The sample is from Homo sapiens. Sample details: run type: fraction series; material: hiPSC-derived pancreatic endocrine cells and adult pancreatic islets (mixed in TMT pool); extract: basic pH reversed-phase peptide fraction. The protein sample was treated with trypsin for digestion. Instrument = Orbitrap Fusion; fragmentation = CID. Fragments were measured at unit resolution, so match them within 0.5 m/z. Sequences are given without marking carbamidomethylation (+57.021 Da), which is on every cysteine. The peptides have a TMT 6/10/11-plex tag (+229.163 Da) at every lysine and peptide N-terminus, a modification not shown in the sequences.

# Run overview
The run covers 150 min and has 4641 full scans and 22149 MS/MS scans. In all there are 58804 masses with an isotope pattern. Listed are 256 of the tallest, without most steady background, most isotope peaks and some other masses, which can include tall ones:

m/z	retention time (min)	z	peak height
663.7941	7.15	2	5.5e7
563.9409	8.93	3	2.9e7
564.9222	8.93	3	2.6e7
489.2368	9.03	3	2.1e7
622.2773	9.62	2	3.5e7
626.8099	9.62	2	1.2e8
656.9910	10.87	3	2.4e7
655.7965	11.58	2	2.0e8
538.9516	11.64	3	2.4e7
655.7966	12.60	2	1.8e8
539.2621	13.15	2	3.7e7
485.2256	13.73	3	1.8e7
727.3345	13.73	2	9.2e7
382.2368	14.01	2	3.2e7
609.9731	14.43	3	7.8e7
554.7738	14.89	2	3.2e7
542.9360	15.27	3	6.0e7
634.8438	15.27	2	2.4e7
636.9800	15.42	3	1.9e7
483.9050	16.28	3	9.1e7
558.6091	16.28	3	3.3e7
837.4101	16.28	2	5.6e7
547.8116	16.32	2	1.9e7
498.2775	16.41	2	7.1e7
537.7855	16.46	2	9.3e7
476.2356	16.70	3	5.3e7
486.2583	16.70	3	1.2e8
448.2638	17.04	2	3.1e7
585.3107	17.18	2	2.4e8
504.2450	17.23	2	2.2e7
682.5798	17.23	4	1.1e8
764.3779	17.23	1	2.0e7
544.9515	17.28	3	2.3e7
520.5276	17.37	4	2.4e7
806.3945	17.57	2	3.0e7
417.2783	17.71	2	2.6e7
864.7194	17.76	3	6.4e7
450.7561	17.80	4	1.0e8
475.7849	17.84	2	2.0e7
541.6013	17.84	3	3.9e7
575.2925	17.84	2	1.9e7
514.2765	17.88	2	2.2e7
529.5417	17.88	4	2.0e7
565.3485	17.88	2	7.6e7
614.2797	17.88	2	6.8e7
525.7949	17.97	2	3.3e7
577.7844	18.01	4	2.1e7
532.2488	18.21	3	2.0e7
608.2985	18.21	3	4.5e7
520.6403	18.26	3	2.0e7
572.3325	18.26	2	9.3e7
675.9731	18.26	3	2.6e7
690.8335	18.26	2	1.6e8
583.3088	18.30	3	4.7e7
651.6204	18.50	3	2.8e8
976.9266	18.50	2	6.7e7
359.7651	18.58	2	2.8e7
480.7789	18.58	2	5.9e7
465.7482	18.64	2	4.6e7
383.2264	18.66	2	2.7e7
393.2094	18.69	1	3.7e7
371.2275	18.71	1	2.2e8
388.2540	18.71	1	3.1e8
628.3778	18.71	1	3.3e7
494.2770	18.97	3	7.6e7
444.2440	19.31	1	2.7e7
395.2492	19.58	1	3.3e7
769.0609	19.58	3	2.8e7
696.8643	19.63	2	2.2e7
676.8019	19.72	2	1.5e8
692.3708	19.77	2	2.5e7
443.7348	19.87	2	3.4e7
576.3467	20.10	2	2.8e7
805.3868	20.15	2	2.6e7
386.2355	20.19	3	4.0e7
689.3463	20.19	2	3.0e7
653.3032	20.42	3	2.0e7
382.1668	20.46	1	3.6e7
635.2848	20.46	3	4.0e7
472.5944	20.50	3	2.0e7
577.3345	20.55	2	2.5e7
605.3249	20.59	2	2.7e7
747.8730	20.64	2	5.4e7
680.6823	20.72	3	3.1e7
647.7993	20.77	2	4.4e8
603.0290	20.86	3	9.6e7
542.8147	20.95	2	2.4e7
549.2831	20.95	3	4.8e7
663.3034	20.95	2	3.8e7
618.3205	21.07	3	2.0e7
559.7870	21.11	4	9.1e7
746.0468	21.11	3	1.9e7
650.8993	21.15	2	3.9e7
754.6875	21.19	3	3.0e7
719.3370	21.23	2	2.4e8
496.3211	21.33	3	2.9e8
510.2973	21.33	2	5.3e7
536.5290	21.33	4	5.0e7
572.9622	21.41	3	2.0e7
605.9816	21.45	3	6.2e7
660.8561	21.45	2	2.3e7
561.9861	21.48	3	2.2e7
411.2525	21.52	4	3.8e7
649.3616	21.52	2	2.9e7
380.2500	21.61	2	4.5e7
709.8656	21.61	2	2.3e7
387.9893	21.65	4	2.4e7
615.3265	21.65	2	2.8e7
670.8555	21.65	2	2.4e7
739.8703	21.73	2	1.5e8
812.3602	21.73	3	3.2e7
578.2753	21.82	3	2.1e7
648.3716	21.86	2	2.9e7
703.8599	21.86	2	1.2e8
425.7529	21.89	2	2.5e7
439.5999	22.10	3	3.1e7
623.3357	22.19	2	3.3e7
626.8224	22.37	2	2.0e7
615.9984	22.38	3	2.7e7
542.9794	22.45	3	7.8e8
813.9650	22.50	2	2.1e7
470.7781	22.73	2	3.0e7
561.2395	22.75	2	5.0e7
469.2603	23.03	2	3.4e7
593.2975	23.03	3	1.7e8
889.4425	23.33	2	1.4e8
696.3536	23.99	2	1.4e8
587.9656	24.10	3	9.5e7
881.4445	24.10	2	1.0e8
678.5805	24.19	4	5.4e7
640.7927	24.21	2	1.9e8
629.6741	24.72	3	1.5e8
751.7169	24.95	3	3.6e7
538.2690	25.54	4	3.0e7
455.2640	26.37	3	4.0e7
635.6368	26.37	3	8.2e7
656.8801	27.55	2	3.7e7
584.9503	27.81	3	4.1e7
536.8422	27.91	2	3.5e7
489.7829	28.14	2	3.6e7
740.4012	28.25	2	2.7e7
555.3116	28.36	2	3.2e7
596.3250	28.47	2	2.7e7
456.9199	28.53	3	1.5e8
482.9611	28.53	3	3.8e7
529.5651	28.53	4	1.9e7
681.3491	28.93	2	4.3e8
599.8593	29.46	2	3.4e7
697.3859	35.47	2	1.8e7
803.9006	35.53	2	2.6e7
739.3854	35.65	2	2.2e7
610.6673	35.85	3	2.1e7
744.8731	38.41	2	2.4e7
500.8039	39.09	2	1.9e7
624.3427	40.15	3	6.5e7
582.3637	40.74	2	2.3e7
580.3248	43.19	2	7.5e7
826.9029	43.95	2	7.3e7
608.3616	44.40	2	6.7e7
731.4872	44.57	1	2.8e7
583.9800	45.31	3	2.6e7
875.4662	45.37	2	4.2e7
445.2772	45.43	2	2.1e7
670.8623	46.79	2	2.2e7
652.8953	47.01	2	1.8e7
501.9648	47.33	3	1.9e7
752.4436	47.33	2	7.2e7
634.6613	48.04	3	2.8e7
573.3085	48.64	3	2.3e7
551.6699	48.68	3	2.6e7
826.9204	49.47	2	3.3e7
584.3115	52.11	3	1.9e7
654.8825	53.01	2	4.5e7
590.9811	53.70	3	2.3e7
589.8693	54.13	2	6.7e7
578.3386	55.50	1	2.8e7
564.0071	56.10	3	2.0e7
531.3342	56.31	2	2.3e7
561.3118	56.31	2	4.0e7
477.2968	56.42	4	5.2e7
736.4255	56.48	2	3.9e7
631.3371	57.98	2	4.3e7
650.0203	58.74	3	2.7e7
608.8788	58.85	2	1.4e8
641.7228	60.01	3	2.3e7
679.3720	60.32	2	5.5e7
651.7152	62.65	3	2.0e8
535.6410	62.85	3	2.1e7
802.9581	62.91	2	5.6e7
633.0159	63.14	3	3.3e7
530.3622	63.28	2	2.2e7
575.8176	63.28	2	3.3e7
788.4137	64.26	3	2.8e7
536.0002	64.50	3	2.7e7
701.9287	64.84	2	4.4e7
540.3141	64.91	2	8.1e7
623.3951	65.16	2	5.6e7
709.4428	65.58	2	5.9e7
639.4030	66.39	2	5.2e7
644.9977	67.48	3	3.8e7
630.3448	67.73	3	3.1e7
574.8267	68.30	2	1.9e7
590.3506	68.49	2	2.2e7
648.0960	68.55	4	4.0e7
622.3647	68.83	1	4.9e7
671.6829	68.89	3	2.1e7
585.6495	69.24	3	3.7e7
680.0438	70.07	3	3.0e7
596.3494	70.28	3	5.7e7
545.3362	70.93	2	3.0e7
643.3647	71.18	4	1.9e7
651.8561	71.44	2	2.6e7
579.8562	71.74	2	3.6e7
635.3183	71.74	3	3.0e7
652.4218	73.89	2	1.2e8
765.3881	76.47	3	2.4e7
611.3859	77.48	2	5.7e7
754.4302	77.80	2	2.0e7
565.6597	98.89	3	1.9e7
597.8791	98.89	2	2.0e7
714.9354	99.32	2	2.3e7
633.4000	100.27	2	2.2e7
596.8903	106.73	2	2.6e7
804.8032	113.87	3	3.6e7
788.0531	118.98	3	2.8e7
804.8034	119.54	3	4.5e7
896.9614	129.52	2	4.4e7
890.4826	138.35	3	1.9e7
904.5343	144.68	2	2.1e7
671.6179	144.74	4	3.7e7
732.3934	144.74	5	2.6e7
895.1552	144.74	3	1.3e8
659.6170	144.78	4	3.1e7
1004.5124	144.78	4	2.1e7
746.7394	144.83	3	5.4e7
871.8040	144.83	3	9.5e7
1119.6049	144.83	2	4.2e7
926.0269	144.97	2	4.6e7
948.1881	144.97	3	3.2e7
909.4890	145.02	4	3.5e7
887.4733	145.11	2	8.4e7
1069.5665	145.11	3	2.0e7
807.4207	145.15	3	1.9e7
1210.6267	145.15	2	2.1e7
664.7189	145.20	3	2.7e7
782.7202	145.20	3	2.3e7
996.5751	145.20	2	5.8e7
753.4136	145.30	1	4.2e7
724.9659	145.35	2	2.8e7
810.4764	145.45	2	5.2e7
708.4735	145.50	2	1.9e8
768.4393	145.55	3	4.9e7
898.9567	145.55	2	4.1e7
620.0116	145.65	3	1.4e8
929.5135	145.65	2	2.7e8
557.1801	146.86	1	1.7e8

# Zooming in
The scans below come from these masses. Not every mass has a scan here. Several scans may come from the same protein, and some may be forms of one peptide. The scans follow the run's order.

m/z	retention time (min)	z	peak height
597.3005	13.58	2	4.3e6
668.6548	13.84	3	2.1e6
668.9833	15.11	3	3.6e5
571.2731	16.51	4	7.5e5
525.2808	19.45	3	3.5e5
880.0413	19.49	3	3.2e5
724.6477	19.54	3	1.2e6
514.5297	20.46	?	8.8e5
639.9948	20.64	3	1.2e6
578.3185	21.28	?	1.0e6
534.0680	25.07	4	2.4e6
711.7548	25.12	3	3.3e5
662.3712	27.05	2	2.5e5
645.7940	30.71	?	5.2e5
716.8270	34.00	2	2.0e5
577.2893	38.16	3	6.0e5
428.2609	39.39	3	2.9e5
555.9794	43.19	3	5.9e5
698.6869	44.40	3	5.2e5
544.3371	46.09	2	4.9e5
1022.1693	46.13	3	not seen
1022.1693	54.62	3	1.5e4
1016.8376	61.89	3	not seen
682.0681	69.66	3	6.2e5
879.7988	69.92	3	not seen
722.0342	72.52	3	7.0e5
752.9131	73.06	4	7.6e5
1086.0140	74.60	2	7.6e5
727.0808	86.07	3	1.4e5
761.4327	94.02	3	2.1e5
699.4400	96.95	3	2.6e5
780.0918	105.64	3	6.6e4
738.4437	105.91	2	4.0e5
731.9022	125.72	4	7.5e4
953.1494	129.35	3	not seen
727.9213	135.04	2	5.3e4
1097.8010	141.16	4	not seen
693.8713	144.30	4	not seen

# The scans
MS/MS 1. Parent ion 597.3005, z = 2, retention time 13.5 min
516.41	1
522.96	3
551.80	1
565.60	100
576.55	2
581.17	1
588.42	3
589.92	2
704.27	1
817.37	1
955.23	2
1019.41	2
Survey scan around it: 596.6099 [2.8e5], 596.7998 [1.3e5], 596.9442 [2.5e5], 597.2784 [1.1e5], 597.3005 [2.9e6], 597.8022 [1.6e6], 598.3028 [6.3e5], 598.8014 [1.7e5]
Candidate: M(+15.99)QAQWER, 90%
From: Scaffold attachment factor B1 (SAFB, Q15424)
Annotation:
p-18^2+: 588.42
b(6): 1019.41

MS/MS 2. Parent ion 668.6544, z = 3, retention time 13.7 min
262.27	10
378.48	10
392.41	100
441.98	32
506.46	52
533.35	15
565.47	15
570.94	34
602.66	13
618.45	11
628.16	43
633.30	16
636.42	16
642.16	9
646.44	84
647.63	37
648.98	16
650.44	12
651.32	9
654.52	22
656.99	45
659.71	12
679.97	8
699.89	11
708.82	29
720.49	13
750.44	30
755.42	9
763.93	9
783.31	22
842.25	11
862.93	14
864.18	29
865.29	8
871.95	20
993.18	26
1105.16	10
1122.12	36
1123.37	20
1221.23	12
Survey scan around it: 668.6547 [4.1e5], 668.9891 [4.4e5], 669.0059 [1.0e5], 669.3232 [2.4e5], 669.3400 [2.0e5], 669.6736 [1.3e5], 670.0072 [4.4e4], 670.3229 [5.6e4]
Candidate: DSTIHVEENGQSSESR, 99%
From: Pancreatic secretory granule membrane major glycoprotein GP2 (GP2, P55259)
Annotation:
b(5)^2+: 392.41
b(4): 646.44
b(7)^2+: 506.46
b(9)^2+: 628.16
b(4) isotope: 647.63
b(8)^2+: 570.94
b(6)^2+: 441.98
y(7): 750.44
y(8): 864.18
b(5): 783.31
b(14)^2+: 871.95
y(5): 565.47
b(3): 533.35
b(14)-18^2+: 862.93
b(11)^2+: 720.49
y(2): 262.27
b(12)^2+: 763.93
y(12)^2+: 679.97
y(8) isotope: 865.29

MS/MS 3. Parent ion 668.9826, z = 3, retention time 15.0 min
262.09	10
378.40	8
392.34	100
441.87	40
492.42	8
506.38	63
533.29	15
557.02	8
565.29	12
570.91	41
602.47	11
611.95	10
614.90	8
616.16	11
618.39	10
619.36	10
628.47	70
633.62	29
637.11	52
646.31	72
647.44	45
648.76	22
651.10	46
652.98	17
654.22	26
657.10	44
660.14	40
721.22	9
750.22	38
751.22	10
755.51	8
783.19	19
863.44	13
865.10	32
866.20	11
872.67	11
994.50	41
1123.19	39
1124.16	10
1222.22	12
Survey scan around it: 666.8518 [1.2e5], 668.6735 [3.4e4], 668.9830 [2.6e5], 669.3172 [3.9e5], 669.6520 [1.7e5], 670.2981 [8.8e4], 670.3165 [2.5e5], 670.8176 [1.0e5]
Compared with scan 2, this peptide measures about 0.98 Da heavier. The peaks in common include that scan's b(5)^2+, b(6)^2+, b(7)^2+, b(8)^2+, b(9)^2+, y(2), y(5) and y(7).
Candidate: DSTIHVEEN(+0.98)GQSSESR, 99%
From: Pancreatic secretory granule membrane major glycoprotein GP2 (GP2, P55259)
Annotation:
b(5)^2+: 392.34
b(4): 646.31
b(9)^2+: 628.47
b(7)^2+: 506.38
b(10)^2+: 657.10
y(9): 994.50
b(8)^2+: 570.91
b(6)^2+: 441.87
y(10): 1123.19
y(7): 750.22
y(8): 865.10
b(5): 783.19
b(3): 533.29
b(14)-18^2+: 863.44
y(11): 1222.22
y(5): 565.29
b(14)^2+: 872.67
y(8) isotope: 866.20
y(11)^2+: 611.95
y(10) isotope: 1124.16
y(7) isotope: 751.22
y(2): 262.09
b(11)^2+: 721.22

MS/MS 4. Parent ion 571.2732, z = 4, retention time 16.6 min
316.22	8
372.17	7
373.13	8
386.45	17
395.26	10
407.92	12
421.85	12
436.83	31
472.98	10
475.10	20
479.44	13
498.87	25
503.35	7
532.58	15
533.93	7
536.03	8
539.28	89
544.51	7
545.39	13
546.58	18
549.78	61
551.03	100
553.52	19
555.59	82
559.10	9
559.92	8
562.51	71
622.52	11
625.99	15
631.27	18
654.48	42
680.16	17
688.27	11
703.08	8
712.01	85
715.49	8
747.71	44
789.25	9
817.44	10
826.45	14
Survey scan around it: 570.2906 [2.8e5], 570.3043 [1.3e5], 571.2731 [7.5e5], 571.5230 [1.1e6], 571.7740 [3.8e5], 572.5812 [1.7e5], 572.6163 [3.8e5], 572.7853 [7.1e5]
Candidate: SWQGTADGGM(+15.99)M(+15.99)DRDHK, 90%
From: Scaffold attachment factor B1 (SAFB, Q15424)
Annotation:
y(10)^2+: 712.01
y(11)^2+: 747.71
y(9)^2+: 654.48
y(9)^3+: 436.83
y(11)^3+: 498.87
y(10)^3+ or a(2): 475.10
b(3): 631.27
y(12)^3+: 532.58
y(8)^2+: 625.99
y(13)^2+: 826.45
b(9)^2+: 545.39
b(4): 688.27
b(3)^2+: 316.22
b(2): 503.35

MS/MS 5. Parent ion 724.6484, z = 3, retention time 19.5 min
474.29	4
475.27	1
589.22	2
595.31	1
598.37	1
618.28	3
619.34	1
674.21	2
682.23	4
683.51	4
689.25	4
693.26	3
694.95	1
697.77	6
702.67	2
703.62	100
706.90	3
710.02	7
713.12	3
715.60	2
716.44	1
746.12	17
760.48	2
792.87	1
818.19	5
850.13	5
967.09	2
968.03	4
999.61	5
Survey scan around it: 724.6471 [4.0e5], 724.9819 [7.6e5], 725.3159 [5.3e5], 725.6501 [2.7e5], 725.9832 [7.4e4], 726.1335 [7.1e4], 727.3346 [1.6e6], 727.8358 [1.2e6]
Candidate: EDDRSWQGTADGGM(+15.99)MDR, 45% or EDDRSWQGTADGGMM(+15.99)DR, 40%
Positional isomers that this scan does not fully resolve.
From: Scaffold attachment factor B1 (SAFB, Q15424)
Annotation for the first candidate:
b(11)^2+: 746.12
b(16)^2+: 999.61
b(2): 474.29
y(6): 682.23
b(2) isotope: 475.27

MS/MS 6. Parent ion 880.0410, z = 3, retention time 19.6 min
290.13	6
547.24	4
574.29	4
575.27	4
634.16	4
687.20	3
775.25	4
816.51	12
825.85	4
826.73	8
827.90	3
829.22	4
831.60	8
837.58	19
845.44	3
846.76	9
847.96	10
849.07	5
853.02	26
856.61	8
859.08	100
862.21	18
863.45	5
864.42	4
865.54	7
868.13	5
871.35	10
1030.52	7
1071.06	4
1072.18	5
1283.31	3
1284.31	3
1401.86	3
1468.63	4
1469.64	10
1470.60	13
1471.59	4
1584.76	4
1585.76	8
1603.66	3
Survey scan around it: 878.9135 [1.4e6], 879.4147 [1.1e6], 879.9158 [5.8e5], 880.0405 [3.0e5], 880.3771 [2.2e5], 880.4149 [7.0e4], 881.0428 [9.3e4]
Candidate: SM(+15.99)DSYLNQSYGM(+15.99)DNHSGGGGGSR, 90%
From: DBIRD complex subunit ZNF326 (ZNF326, Q5BKZ1)
Annotation:
y(20)^2+: 1030.52
y(8): 634.16
y(12)^2+: 574.29
b(5): 829.22
y(7): 547.24

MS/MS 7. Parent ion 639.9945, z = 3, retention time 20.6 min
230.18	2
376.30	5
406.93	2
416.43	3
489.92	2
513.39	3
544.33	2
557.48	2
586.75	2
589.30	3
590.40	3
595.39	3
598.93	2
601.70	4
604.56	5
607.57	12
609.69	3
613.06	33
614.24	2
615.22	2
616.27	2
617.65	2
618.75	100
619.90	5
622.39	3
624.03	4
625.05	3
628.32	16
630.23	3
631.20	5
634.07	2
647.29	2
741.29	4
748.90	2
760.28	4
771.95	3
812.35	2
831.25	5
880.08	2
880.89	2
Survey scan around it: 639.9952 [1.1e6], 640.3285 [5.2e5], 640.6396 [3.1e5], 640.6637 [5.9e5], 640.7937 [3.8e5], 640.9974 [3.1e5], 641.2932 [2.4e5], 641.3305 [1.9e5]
Candidate: CAGEIAM(+15.99)QANNHK, 90%
From: Neuroendocrine convertase 1 (PCSK1, P29120)
Annotation:
y(9)-17^2+: 628.32
y(1): 376.30
b(6): 831.25
b(5): 760.28
y(4): 741.29
y(2): 513.39
b(12)^2+: 771.95
b(9)^2+: 589.30
b(4): 647.29

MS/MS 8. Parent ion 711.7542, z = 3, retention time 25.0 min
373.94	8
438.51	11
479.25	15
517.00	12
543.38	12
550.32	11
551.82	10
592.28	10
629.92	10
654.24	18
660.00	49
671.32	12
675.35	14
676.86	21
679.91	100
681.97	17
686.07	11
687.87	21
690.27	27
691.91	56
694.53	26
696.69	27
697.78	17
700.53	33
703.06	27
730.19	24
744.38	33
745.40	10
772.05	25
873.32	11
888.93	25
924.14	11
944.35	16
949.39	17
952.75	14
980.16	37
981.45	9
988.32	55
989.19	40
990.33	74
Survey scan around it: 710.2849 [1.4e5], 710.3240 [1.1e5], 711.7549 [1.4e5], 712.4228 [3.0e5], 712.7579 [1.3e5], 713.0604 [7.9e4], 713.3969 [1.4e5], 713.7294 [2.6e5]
Candidate: QSTEKPEETLKR, 90%
From: A-kinase anchor protein 12 (AKAP12, Q02952)
Annotation:
b(11)^2+: 980.16
b(8)^2+: 694.53
y(11)^2+: 888.93
y(8)^2+: 730.19
b(4): 675.35
b(5)^2+: 517.00
y(5)^2+: 438.51
b(7)^2+: 629.92
y(7)^2+: 551.82
y(4)^2+: 373.94

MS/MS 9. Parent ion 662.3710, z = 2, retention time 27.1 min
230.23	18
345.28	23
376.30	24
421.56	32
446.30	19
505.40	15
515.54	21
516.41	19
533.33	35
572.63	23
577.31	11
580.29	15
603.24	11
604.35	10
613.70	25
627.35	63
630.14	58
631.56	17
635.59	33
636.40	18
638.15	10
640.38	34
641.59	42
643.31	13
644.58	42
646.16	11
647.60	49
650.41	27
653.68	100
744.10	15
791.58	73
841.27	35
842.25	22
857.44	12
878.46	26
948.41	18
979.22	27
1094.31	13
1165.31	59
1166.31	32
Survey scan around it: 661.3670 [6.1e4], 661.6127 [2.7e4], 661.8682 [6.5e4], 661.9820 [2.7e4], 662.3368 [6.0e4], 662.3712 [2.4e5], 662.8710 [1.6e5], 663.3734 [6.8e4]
Candidate: DTSPNGFK, 99%
From: Neuroendocrine convertase 1 (PCSK1, P29120)
Annotation:
p-18^2+: 653.68
y(5): 791.58
b(4): 630.14
b(3): 533.33
y(6): 878.46
y(1): 376.30
b(1): 345.28
b(2): 446.30
b(7): 948.41
y(3): 580.29
a(3) or y(2)-18: 505.40

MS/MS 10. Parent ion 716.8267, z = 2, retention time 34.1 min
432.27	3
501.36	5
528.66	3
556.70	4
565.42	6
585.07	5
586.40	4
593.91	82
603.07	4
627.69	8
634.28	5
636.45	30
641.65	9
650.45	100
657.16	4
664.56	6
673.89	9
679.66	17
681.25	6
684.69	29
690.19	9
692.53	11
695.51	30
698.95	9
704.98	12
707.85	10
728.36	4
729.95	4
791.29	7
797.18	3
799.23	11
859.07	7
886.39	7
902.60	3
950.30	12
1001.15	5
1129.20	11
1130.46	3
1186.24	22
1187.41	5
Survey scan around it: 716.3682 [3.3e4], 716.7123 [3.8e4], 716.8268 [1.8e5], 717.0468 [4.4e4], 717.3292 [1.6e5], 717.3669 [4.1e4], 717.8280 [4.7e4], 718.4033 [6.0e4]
Candidate: DYQYSDQGID, 99%
From: Calponin-3 (CNN3, Q15417)
Annotation:
b(3): 636.45
b(8): 1186.24
b(7): 1129.20
b(4): 799.23
p-18^2+: 707.85
b(5): 886.39
b(6): 1001.15
b(8) isotope: 1187.41
y(6): 634.28
y(7): 797.18

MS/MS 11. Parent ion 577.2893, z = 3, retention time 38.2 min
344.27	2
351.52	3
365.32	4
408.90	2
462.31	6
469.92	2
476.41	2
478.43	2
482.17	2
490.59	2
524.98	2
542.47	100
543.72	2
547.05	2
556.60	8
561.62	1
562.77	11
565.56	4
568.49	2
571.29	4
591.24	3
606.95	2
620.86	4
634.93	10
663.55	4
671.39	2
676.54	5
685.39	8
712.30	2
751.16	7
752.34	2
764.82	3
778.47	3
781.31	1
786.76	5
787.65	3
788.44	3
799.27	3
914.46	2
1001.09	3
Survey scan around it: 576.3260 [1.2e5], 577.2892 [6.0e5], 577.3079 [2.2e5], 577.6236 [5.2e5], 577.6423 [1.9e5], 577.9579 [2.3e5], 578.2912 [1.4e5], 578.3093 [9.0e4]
Candidate: RLTESYCETWR, 99%
From: Collagen alpha-1(XVIII) chain (COL18A1, P39060)
Annotation:
b(8)^2+: 634.93
b(9)^2+: 685.39
y(5): 751.16
y(3): 462.31
b(4)^2+: 365.32
b(10)^2+: 778.47
y(4): 591.24
y(6): 914.46
y(5) isotope: 752.34

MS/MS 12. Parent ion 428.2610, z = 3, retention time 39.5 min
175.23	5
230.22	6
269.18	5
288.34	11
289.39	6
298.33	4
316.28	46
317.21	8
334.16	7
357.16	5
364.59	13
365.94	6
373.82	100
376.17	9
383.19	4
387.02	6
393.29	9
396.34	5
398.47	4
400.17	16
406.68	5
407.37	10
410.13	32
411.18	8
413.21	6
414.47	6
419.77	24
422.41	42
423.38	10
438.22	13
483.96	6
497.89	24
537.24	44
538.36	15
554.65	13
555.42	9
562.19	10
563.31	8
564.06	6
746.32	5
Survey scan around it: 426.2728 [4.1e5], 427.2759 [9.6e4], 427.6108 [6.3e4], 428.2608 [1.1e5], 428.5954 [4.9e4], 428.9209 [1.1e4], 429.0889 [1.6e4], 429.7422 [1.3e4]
Candidate: AHVPSWK, 90%
From: Neurotensin/neuromedin N (NTS, P30990)
Annotation:
y(4)^2+: 373.82
b(3): 537.24
p-18^3+: 422.41
a(2): 410.13
b(3) isotope: 538.36
b(2): 438.22
y(2): 562.19
y(1): 376.17
y(4): 746.32
b(3)^2+: 269.18

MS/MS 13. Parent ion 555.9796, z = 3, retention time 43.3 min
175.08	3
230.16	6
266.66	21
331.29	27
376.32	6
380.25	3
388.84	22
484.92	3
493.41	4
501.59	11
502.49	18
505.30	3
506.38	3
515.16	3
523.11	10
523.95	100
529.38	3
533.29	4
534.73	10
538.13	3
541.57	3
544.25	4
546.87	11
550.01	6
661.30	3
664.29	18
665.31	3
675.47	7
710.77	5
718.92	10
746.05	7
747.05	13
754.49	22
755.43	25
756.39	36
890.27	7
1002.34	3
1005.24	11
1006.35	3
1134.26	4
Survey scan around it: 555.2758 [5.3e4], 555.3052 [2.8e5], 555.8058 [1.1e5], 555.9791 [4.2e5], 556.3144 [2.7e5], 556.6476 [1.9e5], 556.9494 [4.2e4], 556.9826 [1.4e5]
Candidate: SSFLPEDEKR, 99%
From: Adenosine deaminase (ADA, P00813)
Annotation:
y(3)^2+: 331.29
y(4)^2+: 388.84
y(2)^2+: 266.66
b(4): 664.29
b(7): 1005.24
y(6)^2+: 501.59
a(3): 523.11
b(6): 890.27
y(9)^2+: 675.47
b(8): 1134.26
y(3): 661.30
b(7) isotope: 1006.35
b(4) isotope: 665.31
y(2)-17: 515.16
y(6): 1002.34
y(1): 175.08

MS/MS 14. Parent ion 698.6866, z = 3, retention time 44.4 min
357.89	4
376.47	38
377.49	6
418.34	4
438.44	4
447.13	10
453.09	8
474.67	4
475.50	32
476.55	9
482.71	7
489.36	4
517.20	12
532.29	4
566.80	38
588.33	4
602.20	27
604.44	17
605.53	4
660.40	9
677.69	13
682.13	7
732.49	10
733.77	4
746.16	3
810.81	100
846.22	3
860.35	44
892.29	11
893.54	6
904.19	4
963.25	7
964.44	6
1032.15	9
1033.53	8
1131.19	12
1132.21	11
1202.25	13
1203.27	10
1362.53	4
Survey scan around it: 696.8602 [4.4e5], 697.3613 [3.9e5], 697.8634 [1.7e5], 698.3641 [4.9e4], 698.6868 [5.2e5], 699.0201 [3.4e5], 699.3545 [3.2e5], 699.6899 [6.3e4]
Candidate: SDEVDEQVACQEVK, 99%
From: A-kinase anchor protein 12 (AKAP12, Q02952)
Annotation:
b(12)^2+: 810.81
b(13)^2+: 860.35
y(1): 376.47
y(2): 475.50
b(9)^2+: 602.20
y(3): 604.44
b(7)^2+: 517.20
y(5): 892.29
y(5)^2+: 447.13
y(4): 732.49
y(2) isotope: 476.55
y(9)^2+ or b(4): 660.40
y(6): 963.25
y(1) isotope: 377.49
y(6) isotope: 964.44
y(3) isotope: 605.53
b(6): 904.19
y(7)^2+: 532.29
b(10): 1362.53

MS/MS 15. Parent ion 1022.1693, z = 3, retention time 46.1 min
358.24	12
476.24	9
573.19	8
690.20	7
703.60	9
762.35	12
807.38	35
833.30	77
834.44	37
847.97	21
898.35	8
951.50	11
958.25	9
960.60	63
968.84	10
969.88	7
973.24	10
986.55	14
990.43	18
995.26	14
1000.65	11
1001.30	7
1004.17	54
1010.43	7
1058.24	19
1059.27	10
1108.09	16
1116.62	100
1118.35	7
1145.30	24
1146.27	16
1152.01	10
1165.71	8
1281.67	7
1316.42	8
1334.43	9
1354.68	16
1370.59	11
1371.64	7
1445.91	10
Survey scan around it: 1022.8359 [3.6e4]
Candidate: QPPPLAPQSPQGGVM(+15.99)GGSNSNQQQQMR, 80% or QPPPLAPQSPQGGVMGGSNSNQQQQM(+15.99)R, 10%
Positional isomers that this scan does not fully resolve.
From: Transcriptional coactivator YAP1 (YAP1, P46937)
Annotation for the first candidate:
y(21)^2+: 1116.62
b(6): 833.30
y(18)^2+: 960.60
y(19)^2+: 1004.17
b(6) isotope: 834.44
b(9): 1145.30
y(16)^2+: 847.97
b(9) isotope: 1146.27
y(19)-17^2+ or y(19)-18^2+: 995.26
b(5): 762.35
b(1): 358.24
b(11): 1370.59
y(18)-18^2+: 951.50
y(22)^2+: 1152.01
b(26)^2+: 1445.91
y(12): 1334.43
b(9)^2+: 573.19
y(12)-18: 1316.42
y(5): 690.20
y(8)-18: 1001.30
b(11) isotope: 1371.64

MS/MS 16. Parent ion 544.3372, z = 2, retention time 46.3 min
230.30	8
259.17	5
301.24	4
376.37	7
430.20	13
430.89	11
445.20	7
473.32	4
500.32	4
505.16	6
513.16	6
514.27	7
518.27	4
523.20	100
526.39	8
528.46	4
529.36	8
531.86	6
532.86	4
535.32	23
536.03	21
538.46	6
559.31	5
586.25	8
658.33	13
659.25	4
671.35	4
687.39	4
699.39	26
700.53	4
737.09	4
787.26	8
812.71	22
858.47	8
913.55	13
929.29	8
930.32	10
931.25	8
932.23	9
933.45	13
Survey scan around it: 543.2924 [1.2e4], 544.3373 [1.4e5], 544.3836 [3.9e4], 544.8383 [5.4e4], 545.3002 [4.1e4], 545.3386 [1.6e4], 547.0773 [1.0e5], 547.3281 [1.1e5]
Candidate: AEVGILTR, 80% or AEVGLLTR, 15%
The sequence fits with Ile and with Leu.
From: Cell surface hyaluronidase CEMIP2 (CEMIP2, Q9UHN6) (or a close relative)
Annotation for the first candidate:
b(5): 699.39
p-18^2+: 535.32
b(6): 812.71
b(2): 430.20
y(6): 658.33
b(7): 913.55
b(4): 586.25
b(3): 529.36
y(5): 559.31
y(2)-17: 259.17
b(5) isotope: 700.53
b(1): 301.24
a(5): 671.35
y(6) isotope: 659.25

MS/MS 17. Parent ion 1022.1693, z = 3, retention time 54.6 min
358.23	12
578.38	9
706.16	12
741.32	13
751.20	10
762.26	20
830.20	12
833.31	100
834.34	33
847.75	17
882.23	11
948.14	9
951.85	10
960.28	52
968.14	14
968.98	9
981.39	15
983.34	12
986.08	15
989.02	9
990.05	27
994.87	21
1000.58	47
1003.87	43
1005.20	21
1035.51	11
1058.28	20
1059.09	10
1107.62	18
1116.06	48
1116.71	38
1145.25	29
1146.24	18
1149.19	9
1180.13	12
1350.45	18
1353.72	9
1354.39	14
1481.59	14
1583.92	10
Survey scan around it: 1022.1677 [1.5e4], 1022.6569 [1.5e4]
Candidate: QPPPLAPQSPQGGVMGGSNSNQQQQM(+15.99)R, 99%
From: Transcriptional coactivator YAP1 (YAP1, P46937)
Annotation:
b(6): 833.31
y(18)^2+: 960.28
b(21)^2+: 1116.06
y(19)^2+: 1003.87
y(21)^2+: 1116.71
y(19)-18^2+: 994.87
b(5): 762.26
b(8): 1058.28
y(12): 1350.45
y(16)^2+: 847.75
y(13): 1481.59
y(26)^2+: 1354.39
y(13)^2+: 741.32
b(1): 358.23
b(22)^2+: 1180.13
y(5): 706.16
y(8): 1035.51
b(14): 1583.92
y(7): 948.14
y(9): 1149.19

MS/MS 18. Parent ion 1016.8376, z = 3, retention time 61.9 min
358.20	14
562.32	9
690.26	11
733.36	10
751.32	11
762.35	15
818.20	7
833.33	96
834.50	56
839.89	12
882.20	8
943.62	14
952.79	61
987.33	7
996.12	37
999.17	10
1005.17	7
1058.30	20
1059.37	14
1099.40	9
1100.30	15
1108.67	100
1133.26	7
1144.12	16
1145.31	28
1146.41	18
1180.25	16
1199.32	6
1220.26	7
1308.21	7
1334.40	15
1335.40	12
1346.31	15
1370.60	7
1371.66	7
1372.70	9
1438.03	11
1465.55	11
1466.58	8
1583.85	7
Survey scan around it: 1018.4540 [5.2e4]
Compared with scan 17, the neutral mass is about 16.00 Da lighter. Shared peaks include that scan's b(1), b(5), b(6), b(8), b(14) and b(22)^2+. Moved by the same mass, divided by the ion's charge: that scan's y(5) to 690.26, y(9) to 1133.26, y(12) to 1334.40, y(13) to 1465.55, y(13)^2+ to 733.36.
Candidate: QPPPLAPQSPQGGVMGGSNSNQQQQMR, 99%
From: Transcriptional coactivator YAP1 (YAP1, P46937)
Annotation:
y(21)^2+: 1108.67
b(6): 833.33
y(18)^2+: 952.79
b(6) isotope: 834.50
y(19)^2+: 996.12
b(9): 1145.31
b(8): 1058.30
b(9) isotope: 1146.41
b(22)^2+: 1180.25
y(22)^2+: 1144.12
y(26)^2+: 1346.31
y(12): 1334.40
b(5): 762.35
y(18)-18^2+ or y(18)-17^2+: 943.62
b(1): 358.20
b(8) isotope: 1059.37
y(16)^2+: 839.89
y(12) isotope: 1335.40
b(26)^2+: 1438.03
y(5): 690.26
y(13): 1465.55
y(13)^2+: 733.36
y(21)-18^2+: 1099.40
y(4): 562.32
y(13) isotope: 1466.58
y(10): 1220.26
b(24)^2+: 1308.21
y(6): 818.20
y(9): 1133.26
b(14): 1583.85
b(11): 1370.60

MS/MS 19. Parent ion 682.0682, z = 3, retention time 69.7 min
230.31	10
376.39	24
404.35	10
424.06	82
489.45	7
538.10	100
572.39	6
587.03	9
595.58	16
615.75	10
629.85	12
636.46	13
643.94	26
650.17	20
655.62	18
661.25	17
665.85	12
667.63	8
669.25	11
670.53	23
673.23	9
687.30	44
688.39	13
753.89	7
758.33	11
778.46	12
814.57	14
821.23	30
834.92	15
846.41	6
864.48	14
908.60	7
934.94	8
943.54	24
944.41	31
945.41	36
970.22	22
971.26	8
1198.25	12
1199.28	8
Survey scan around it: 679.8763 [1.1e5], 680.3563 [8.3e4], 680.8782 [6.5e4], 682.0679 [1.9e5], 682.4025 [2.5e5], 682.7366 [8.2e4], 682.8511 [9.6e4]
Candidate: SSPADAPDIDKLK, 99%
From: Tetratricopeptide repeat protein 28 (TTC28, Q96AY4)
Annotation:
y(5)^2+: 538.10
y(3)^2+: 424.06
b(5): 687.30
y(11)^2+: 821.23
y(7)^2+: 643.94
y(4)-18: 943.54
y(1) or a(2): 376.39
y(8)-18^2+: 670.53
b(8): 970.22
y(6)^2+: 595.58
b(12)^2+: 834.92
y(12)^2+: 864.48
b(5) isotope: 688.39
b(11)^2+: 778.46
b(6): 758.33
b(5)-18: 669.25
b(2): 404.35
b(8) isotope: 971.26
y(2): 489.45
y(3): 846.41
b(4): 572.39

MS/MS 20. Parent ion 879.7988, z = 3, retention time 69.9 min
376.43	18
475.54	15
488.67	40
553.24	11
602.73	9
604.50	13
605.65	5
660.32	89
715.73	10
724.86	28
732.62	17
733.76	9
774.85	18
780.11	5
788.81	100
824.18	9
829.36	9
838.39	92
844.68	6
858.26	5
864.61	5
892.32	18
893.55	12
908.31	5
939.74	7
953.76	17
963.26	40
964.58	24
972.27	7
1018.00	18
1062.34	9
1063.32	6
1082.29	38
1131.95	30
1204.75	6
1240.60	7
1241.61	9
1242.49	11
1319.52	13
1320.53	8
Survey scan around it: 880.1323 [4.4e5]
Relative to scan 14, this peptide measures about 543.34 Da heavier. Shared peaks include that scan's y(1), y(2), y(3), y(4), y(5) and y(6). Shifted by that mass, divided by the ion's charge: that scan's b(7)^2+ to 788.81 (b(9)^2+ here), b(12)^2+ to 1082.29 (b(14)^2+ here), b(13)^2+ to 1131.95 (b(15)^2+ here).
Candidate: WKSDEVDEQVACQEVK, 99%
From: A-kinase anchor protein 12 (AKAP12, Q02952)
Annotation:
b(9)^2+: 788.81
b(10)^2+: 838.39
y(9)^2+: 660.32
y(6): 963.26
b(4)^2+: 488.67
b(14)^2+: 1082.29
b(15)^2+: 1131.95
b(8)^2+: 724.86
b(13)^2+: 1018.00
y(5): 892.32
y(1): 376.43
y(4): 732.62
b(12)^2+: 953.76
y(2): 475.54
y(3): 604.50
y(9): 1319.52
b(5)^2+: 553.24
y(7): 1062.34
b(6)^2+: 602.73
b(10)-18^2+ or b(10)-17^2+: 829.36
y(4) isotope: 733.76
y(9) isotope: 1320.53
y(7) isotope: 1063.32
b(11)-18^2+: 864.61
y(3) isotope: 605.65

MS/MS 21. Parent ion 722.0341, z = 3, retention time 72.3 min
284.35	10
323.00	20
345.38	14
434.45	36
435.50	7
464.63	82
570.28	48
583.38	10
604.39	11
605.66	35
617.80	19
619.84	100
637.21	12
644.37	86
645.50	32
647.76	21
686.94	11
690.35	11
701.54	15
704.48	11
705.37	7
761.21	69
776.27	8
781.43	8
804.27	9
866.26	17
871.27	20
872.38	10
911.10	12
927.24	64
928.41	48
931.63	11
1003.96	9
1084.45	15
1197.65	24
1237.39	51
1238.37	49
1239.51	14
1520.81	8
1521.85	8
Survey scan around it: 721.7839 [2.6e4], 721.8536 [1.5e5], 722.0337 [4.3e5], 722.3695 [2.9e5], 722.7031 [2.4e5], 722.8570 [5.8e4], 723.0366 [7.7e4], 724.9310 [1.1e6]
Candidate: GFP(+15.99)GPP(+15.99)GPP(+15.99)GVP(+15.99)GLP(+15.99)GEP(+15.99)GR, 35% or something unlisted, 65%
From: Collagen alpha-1(XVIII) chain (COL18A1, P39060), if the peptide is right
Annotation:
y(6): 644.37
y(9)^2+: 464.63
b(14)^2+: 761.21
y(9): 927.24
y(9) isotope: 928.41
b(10)^2+: 570.28
b(2): 434.45
y(6) isotope: 645.50
y(13)^2+: 647.76
y(6)^2+: 323.00
b(7): 871.27
y(18)^2+: 866.26
b(5): 701.54
y(3): 345.38
b(4): 604.39
b(13)^2+: 704.48
b(7) isotope: 872.38
b(14) isotope: 1521.85
b(14): 1520.81
b(2) isotope: 435.50

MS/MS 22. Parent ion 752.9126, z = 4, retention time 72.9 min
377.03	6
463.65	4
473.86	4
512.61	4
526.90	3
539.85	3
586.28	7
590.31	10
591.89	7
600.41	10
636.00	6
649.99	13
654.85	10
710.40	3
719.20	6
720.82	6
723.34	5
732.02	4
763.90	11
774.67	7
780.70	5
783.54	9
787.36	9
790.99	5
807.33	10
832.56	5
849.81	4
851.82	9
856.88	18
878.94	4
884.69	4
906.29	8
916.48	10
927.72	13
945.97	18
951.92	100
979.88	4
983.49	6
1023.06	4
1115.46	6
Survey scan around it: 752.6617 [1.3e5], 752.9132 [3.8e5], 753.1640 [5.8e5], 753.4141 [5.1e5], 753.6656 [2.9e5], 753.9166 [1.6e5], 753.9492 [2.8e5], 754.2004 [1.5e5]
Candidate: ERPPAPSSFVFQEETKEQSK, 99%
From: A-kinase anchor protein 12 (AKAP12, Q02952)
Annotation:
y(10)^2+: 856.88
b(16)^3+: 763.90
y(7)^2+: 654.85
y(6)^2+: 590.31
b(12)^2+: 787.36
b(13)^2+: 851.82
y(11)^2+: 906.29
y(12)^2+: 979.88
y(13)^2+: 1023.06

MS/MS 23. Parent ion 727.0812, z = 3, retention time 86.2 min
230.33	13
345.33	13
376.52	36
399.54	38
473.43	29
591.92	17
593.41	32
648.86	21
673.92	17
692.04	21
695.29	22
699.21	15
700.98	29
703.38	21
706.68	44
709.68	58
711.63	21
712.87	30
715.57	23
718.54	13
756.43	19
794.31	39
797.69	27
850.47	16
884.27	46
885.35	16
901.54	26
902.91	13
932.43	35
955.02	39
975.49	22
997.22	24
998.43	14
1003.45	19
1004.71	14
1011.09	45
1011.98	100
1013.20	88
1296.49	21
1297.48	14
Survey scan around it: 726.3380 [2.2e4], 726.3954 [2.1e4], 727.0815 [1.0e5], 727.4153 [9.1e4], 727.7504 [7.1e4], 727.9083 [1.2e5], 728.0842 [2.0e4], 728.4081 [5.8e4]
Candidate: SYLYQLQQEAPRPK, 99%
From: Beta-chimaerin (CHN2, P52757)
Annotation:
y(11)^2+: 794.31
y(5)^2+: 399.54
y(1): 376.52
y(13)^2+: 932.43
b(3): 593.41
y(10)^2+: 712.87
y(2): 473.43
y(5): 797.69
y(9)^2+: 648.86
b(9)^2+: 692.04
b(4): 756.43
y(8)^2+: 591.92
y(12)^2+: 850.47
b(13)^2+: 902.91
b(10)-18^2+: 718.54

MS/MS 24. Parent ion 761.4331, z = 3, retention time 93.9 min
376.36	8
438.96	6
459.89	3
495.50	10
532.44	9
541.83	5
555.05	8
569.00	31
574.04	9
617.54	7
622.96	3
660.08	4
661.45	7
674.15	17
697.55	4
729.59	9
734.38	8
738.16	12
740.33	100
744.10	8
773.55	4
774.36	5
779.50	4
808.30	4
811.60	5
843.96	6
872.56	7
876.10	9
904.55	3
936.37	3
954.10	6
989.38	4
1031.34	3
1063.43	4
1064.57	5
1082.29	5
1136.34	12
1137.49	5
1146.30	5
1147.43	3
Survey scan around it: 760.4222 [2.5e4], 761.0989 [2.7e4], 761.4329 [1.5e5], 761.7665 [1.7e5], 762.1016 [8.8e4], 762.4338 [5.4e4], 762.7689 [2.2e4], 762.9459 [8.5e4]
Candidate: CKELFPIQM(+15.99)EGVK, 99%
From: Mitochondrial import receptor subunit TOM40 homolog (TOMM40, O96008)
Annotation:
b(5)^2+: 569.00
b(7)^2+: 674.15
b(5): 1136.34
b(8)^2+: 738.16
b(4)^2+: 495.50
y(8)^2+: 574.04
y(3): 532.44
b(10)^2+: 876.10
y(1): 376.36
y(4): 661.45
b(12)^2+: 954.10
b(9)^2+: 811.60
b(5) isotope: 1137.49
y(5): 808.30
b(4): 989.38
y(6): 936.37
b(11)^2+: 904.55

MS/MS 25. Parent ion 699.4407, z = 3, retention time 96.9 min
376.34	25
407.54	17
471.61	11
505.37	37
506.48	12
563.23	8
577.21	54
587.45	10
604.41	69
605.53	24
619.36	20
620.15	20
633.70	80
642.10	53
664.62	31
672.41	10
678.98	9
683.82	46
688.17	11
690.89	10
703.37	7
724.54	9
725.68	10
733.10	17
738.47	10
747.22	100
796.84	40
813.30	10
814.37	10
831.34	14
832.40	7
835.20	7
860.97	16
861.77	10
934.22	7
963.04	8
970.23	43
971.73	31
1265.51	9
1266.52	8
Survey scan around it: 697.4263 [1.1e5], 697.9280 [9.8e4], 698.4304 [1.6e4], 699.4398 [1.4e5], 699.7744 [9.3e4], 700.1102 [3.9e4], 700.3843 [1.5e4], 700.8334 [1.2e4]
Candidate: unknown

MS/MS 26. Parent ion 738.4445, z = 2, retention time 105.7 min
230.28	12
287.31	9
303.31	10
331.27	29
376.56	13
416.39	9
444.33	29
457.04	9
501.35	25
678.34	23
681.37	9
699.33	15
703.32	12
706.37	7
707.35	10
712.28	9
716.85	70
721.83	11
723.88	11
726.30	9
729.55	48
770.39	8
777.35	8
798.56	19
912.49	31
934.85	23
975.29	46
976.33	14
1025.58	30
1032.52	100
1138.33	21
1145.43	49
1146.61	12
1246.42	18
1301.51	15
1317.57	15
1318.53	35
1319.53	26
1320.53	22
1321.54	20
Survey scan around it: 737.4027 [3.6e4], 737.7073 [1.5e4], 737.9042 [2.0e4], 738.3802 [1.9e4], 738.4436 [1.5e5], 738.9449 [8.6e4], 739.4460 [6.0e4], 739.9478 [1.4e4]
Candidate: TLGPTVGGLLYR, 99%
From: Solute carrier family 67 member A1 (SLC67A1, Q96BI1)
Annotation:
y(10): 1032.52
y(11): 1145.43
p-18^2+: 729.55
y(9): 975.29
b(8): 912.49
b(9): 1025.58
b(2): 444.33
b(1): 331.27
b(3): 501.35
y(6): 678.34
b(6): 798.56
b(5): 699.33
b(11): 1301.51
y(9) isotope: 976.33
y(11) isotope: 1146.61
a(1): 303.31
a(2): 416.39
b(5)-18: 681.37
y(7): 777.35
a(6): 770.39

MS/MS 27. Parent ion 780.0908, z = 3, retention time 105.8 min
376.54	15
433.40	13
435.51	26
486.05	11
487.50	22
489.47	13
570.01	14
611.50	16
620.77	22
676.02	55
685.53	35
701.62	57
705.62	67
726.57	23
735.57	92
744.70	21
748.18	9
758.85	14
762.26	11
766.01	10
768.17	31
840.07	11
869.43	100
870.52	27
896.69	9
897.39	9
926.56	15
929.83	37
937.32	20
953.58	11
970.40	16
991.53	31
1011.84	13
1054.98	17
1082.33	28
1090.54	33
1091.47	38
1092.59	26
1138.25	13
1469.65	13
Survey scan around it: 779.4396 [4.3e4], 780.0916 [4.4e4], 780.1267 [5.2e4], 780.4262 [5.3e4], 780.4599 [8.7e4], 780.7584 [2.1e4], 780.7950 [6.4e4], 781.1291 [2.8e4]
Candidate: ANSTSDSVFTETPSPVLK, 90%
From: Cdc42 effector protein 3 (CDC42EP3, Q9UKI2)
Annotation:
y(6): 869.43
b(12)^2+: 735.57
b(11)-18^2+: 676.02
y(4): 685.53
b(8): 991.53
y(6) isotope: 870.52
y(6)^2+: 435.51
b(12)-18^2+: 726.57
b(10)^2+: 620.77
b(10)-18^2+: 611.50
y(7): 970.40
y(1): 376.54
b(9)^2+: 570.01
b(12): 1469.65
y(2): 489.47
y(7)-17 or y(16)-18^2+: 953.58
y(7)^2+: 486.05

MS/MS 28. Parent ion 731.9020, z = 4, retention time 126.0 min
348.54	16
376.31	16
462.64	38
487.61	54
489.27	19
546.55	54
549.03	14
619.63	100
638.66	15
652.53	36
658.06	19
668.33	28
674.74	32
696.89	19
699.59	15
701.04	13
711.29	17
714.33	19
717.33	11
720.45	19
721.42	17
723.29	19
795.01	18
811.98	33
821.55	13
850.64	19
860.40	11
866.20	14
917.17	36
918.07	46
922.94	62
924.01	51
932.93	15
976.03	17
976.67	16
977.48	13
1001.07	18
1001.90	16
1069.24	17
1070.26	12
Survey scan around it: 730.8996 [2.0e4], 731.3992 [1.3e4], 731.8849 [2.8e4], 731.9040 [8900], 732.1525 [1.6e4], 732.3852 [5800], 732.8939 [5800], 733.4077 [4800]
Candidate: SEQLTDRSEISLLPSDIDRYK selected as M+1, 45% or something unlisted, 55%
From: Glycerol-3-phosphate dehydrogenase, mitochondrial (GPD2, P43304), if the peptide is right
Annotation:
a(3): 546.55
y(15)^3+: 674.74
b(12)^2+: 795.01
b(16)^2+: 1001.07
y(1): 376.31
b(9)^2+: 638.66
y(14)^2+: 932.93

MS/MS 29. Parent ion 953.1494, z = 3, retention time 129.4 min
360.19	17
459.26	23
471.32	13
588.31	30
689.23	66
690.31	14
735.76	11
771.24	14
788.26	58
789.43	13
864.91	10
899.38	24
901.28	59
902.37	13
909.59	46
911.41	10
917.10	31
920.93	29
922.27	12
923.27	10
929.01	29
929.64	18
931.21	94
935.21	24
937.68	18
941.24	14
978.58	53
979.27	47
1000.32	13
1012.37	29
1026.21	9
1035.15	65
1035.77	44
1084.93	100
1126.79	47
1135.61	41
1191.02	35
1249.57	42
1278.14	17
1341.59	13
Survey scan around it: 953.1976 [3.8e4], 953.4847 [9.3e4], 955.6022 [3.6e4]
Candidate: GALN(+0.98)GQGALNSQEEEEVIVTEVGQR, 90%
From: A-kinase anchor protein 12 (AKAP12, Q02952)
Annotation:
b(19)^2+: 1084.93
y(6): 689.23
y(8): 901.28
y(7): 788.26
b(17)^2+: 978.58
b(20)-18^2+ or b(10): 1126.79
b(18)^2+: 1035.77
b(22)^2+: 1249.57
b(20)^2+: 1135.61
b(21)-18^2+: 1191.02
y(5): 588.31
b(9): 1012.37
b(8): 899.38
y(4): 459.26
b(16)^2+: 929.64
b(23)^2+: 1278.14
y(3): 360.19
y(6) isotope: 690.31
b(6): 771.24
y(9): 1000.32
b(3): 471.32
y(7) isotope: 789.43
y(8) isotope: 902.37
b(12): 1341.59
b(13)^2+: 735.76
b(15)^2+: 864.91

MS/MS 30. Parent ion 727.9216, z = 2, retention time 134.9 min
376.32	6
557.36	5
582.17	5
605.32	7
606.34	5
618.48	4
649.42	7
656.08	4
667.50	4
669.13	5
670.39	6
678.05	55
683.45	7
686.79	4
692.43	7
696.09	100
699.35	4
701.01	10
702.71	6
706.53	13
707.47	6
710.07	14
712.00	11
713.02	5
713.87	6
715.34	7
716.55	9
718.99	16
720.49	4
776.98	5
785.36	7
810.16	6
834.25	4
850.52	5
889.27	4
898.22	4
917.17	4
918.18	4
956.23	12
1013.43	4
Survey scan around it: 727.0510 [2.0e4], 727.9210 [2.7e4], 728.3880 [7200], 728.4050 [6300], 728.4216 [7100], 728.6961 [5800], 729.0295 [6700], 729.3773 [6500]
Candidate: VIDLDM(+15.99)FK, 90%
From: Prolyl endopeptidase-like (PREPL, Q4J6C6)
Annotation:
p-18^2+: 718.99
y(1): 376.32
b(3): 557.36
y(6): 1013.43

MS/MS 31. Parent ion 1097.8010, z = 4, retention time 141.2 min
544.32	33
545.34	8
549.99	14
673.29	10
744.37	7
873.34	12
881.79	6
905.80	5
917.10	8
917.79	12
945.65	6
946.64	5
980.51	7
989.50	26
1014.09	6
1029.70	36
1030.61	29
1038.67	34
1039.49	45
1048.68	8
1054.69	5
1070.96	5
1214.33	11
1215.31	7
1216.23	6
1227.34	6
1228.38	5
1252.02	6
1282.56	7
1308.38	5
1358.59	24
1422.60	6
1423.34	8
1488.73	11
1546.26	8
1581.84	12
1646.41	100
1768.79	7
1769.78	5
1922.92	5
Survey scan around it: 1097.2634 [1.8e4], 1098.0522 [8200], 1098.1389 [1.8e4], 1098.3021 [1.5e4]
Candidate: TEEQKTEVEETAGSVPAEELVEMDAEPQEAEPAK, 90%
From: A-kinase anchor protein 12 (AKAP12, Q02952)
Annotation:
b(15)^2+: 1039.49
y(3): 544.32
b(14)^2+: 989.50
b(21)^2+: 1358.59
y(8)^2+: 549.99
y(6): 873.34
b(12)^2+: 917.79
b(23)^2+: 1488.73
y(4): 673.29
y(3) isotope: 545.34
y(5): 744.37
b(11)^2+: 881.79
b(22)^2+: 1422.60
b(19)^2+: 1252.02
b(31)^2+: 1922.92

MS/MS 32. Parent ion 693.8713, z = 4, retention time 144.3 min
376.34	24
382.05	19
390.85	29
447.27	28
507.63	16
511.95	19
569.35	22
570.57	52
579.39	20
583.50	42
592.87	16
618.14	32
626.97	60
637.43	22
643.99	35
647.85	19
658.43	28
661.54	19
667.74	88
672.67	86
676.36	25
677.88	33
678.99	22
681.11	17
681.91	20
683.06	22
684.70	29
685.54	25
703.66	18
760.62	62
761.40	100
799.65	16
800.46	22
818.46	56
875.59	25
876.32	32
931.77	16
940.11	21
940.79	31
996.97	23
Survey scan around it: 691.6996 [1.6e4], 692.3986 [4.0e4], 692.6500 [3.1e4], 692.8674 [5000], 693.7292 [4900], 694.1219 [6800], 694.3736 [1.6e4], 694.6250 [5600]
Candidate: LVHSNLEDDPEEIRMEFIK, 99%
From: Intraflagellar transport protein 22 homolog (IFT22, Q9H7X7)
Annotation:
y(10)^2+: 761.40
b(9)^2+: 626.97
y(11)^2+: 818.46
y(7)^2+: 583.50
y(12)^2+: 876.32
y(13)^2+: 940.79
b(5)^2+: 390.85
b(6)^2+: 447.27
b(6)-18: 875.59
y(1): 376.34
y(14)^2+: 996.97
b(8)^2+: 569.35
b(3): 579.39
b(7)^2+: 511.95
y(8)^2+: 647.85

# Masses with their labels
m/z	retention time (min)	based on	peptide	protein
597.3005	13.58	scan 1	M(+15.99)QAQWER	SAFB
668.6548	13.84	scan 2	DSTIHVEENGQSSESR	GP2
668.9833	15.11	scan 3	DSTIHVEEN(+0.98)GQSSESR	GP2
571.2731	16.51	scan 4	SWQGTADGGM(+15.99)M(+15.99)DRDHK	SAFB
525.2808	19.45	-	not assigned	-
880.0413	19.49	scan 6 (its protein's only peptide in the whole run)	SM(+15.99)DSYLNQSYGM(+15.99)DNHSGGGGGSR	ZNF326 (rests on one peptide)
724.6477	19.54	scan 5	EDDRSWQGTADGGM(+15.99)MDR (site uncertain)	SAFB
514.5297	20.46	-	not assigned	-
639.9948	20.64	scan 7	CAGEIAM(+15.99)QANNHK	PCSK1
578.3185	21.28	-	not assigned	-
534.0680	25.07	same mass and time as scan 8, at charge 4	QSTEKPEETLKR	AKAP12
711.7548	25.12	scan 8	QSTEKPEETLKR	AKAP12
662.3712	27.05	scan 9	DTSPNGFK	PCSK1
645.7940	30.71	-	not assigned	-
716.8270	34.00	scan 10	DYQYSDQGID	CNN3
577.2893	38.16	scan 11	RLTESYCETWR	COL18A1
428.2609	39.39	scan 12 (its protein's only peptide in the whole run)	AHVPSWK	NTS (rests on one peptide)
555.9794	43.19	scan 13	SSFLPEDEKR	ADA
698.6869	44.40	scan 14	SDEVDEQVACQEVK	AKAP12
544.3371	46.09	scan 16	AEVGILTR (I or L uncertain)	CEMIP2 (or a close relative)
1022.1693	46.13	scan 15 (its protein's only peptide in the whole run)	QPPPLAPQSPQGGVM(+15.99)GGSNSNQQQQMR (site uncertain)	YAP1 (rests on one peptide)
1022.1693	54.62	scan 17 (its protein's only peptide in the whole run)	QPPPLAPQSPQGGVMGGSNSNQQQQM(+15.99)R	YAP1 (rests on one peptide)
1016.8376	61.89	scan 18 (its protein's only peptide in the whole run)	QPPPLAPQSPQGGVMGGSNSNQQQQMR	YAP1 (rests on one peptide)
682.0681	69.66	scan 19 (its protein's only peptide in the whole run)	SSPADAPDIDKLK	TTC28 (rests on one peptide)
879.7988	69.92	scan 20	WKSDEVDEQVACQEVK	AKAP12
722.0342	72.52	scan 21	GFP(+15.99)GPP(+15.99)GPP(+15.99)GVP(+15.99)GLP(+15.99)GEP(+15.99)GR (only a guess)	COL18A1, if the peptide is right
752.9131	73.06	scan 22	ERPPAPSSFVFQEETKEQSK	AKAP12
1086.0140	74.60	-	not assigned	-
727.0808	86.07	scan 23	SYLYQLQQEAPRPK	CHN2
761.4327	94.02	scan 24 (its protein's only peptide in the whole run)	CKELFPIQM(+15.99)EGVK	TOMM40 (rests on one peptide)
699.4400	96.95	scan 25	not assigned	-
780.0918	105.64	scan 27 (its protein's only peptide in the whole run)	ANSTSDSVFTETPSPVLK	CDC42EP3 (rests on one peptide)
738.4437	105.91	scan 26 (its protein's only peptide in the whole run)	TLGPTVGGLLYR	SLC67A1 (rests on one peptide)
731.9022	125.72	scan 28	SEQLTDRSEISLLPSDIDRYK selected as M+1 (only a guess)	GPD2, if the peptide is right
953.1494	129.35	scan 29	GALN(+0.98)GQGALNSQEEEEVIVTEVGQR	AKAP12
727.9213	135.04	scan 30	VIDLDM(+15.99)FK	PREPL
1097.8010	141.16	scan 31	TEEQKTEVEETAGSVPAEELVEMDAEPQEAEPAK	AKAP12
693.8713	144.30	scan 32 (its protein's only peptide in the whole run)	LVHSNLEDDPEEIRMEFIK	IFT22 (rests on one peptide)

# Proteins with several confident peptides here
- Scans 1, 4 and 5: 3 peptides of Scaffold attachment factor B1 (SAFB, Q15424). These scans cover residues 633-639 and 828-847 of its 915 residues.
- Scans 7 and 9: 2 peptides of Neuroendocrine convertase 1 (PCSK1, P29120). These scans cover residues 212-224 and 542-549 of its 753 residues.
- Scans 8, 14, 20, 22, 29 and 31: 6 peptides of A-kinase anchor protein 12 (AKAP12, Q02952). These scans cover residues 86-110, 234-245, 428-461, 1219-1238 and 1510-1525 of its 1782 residues.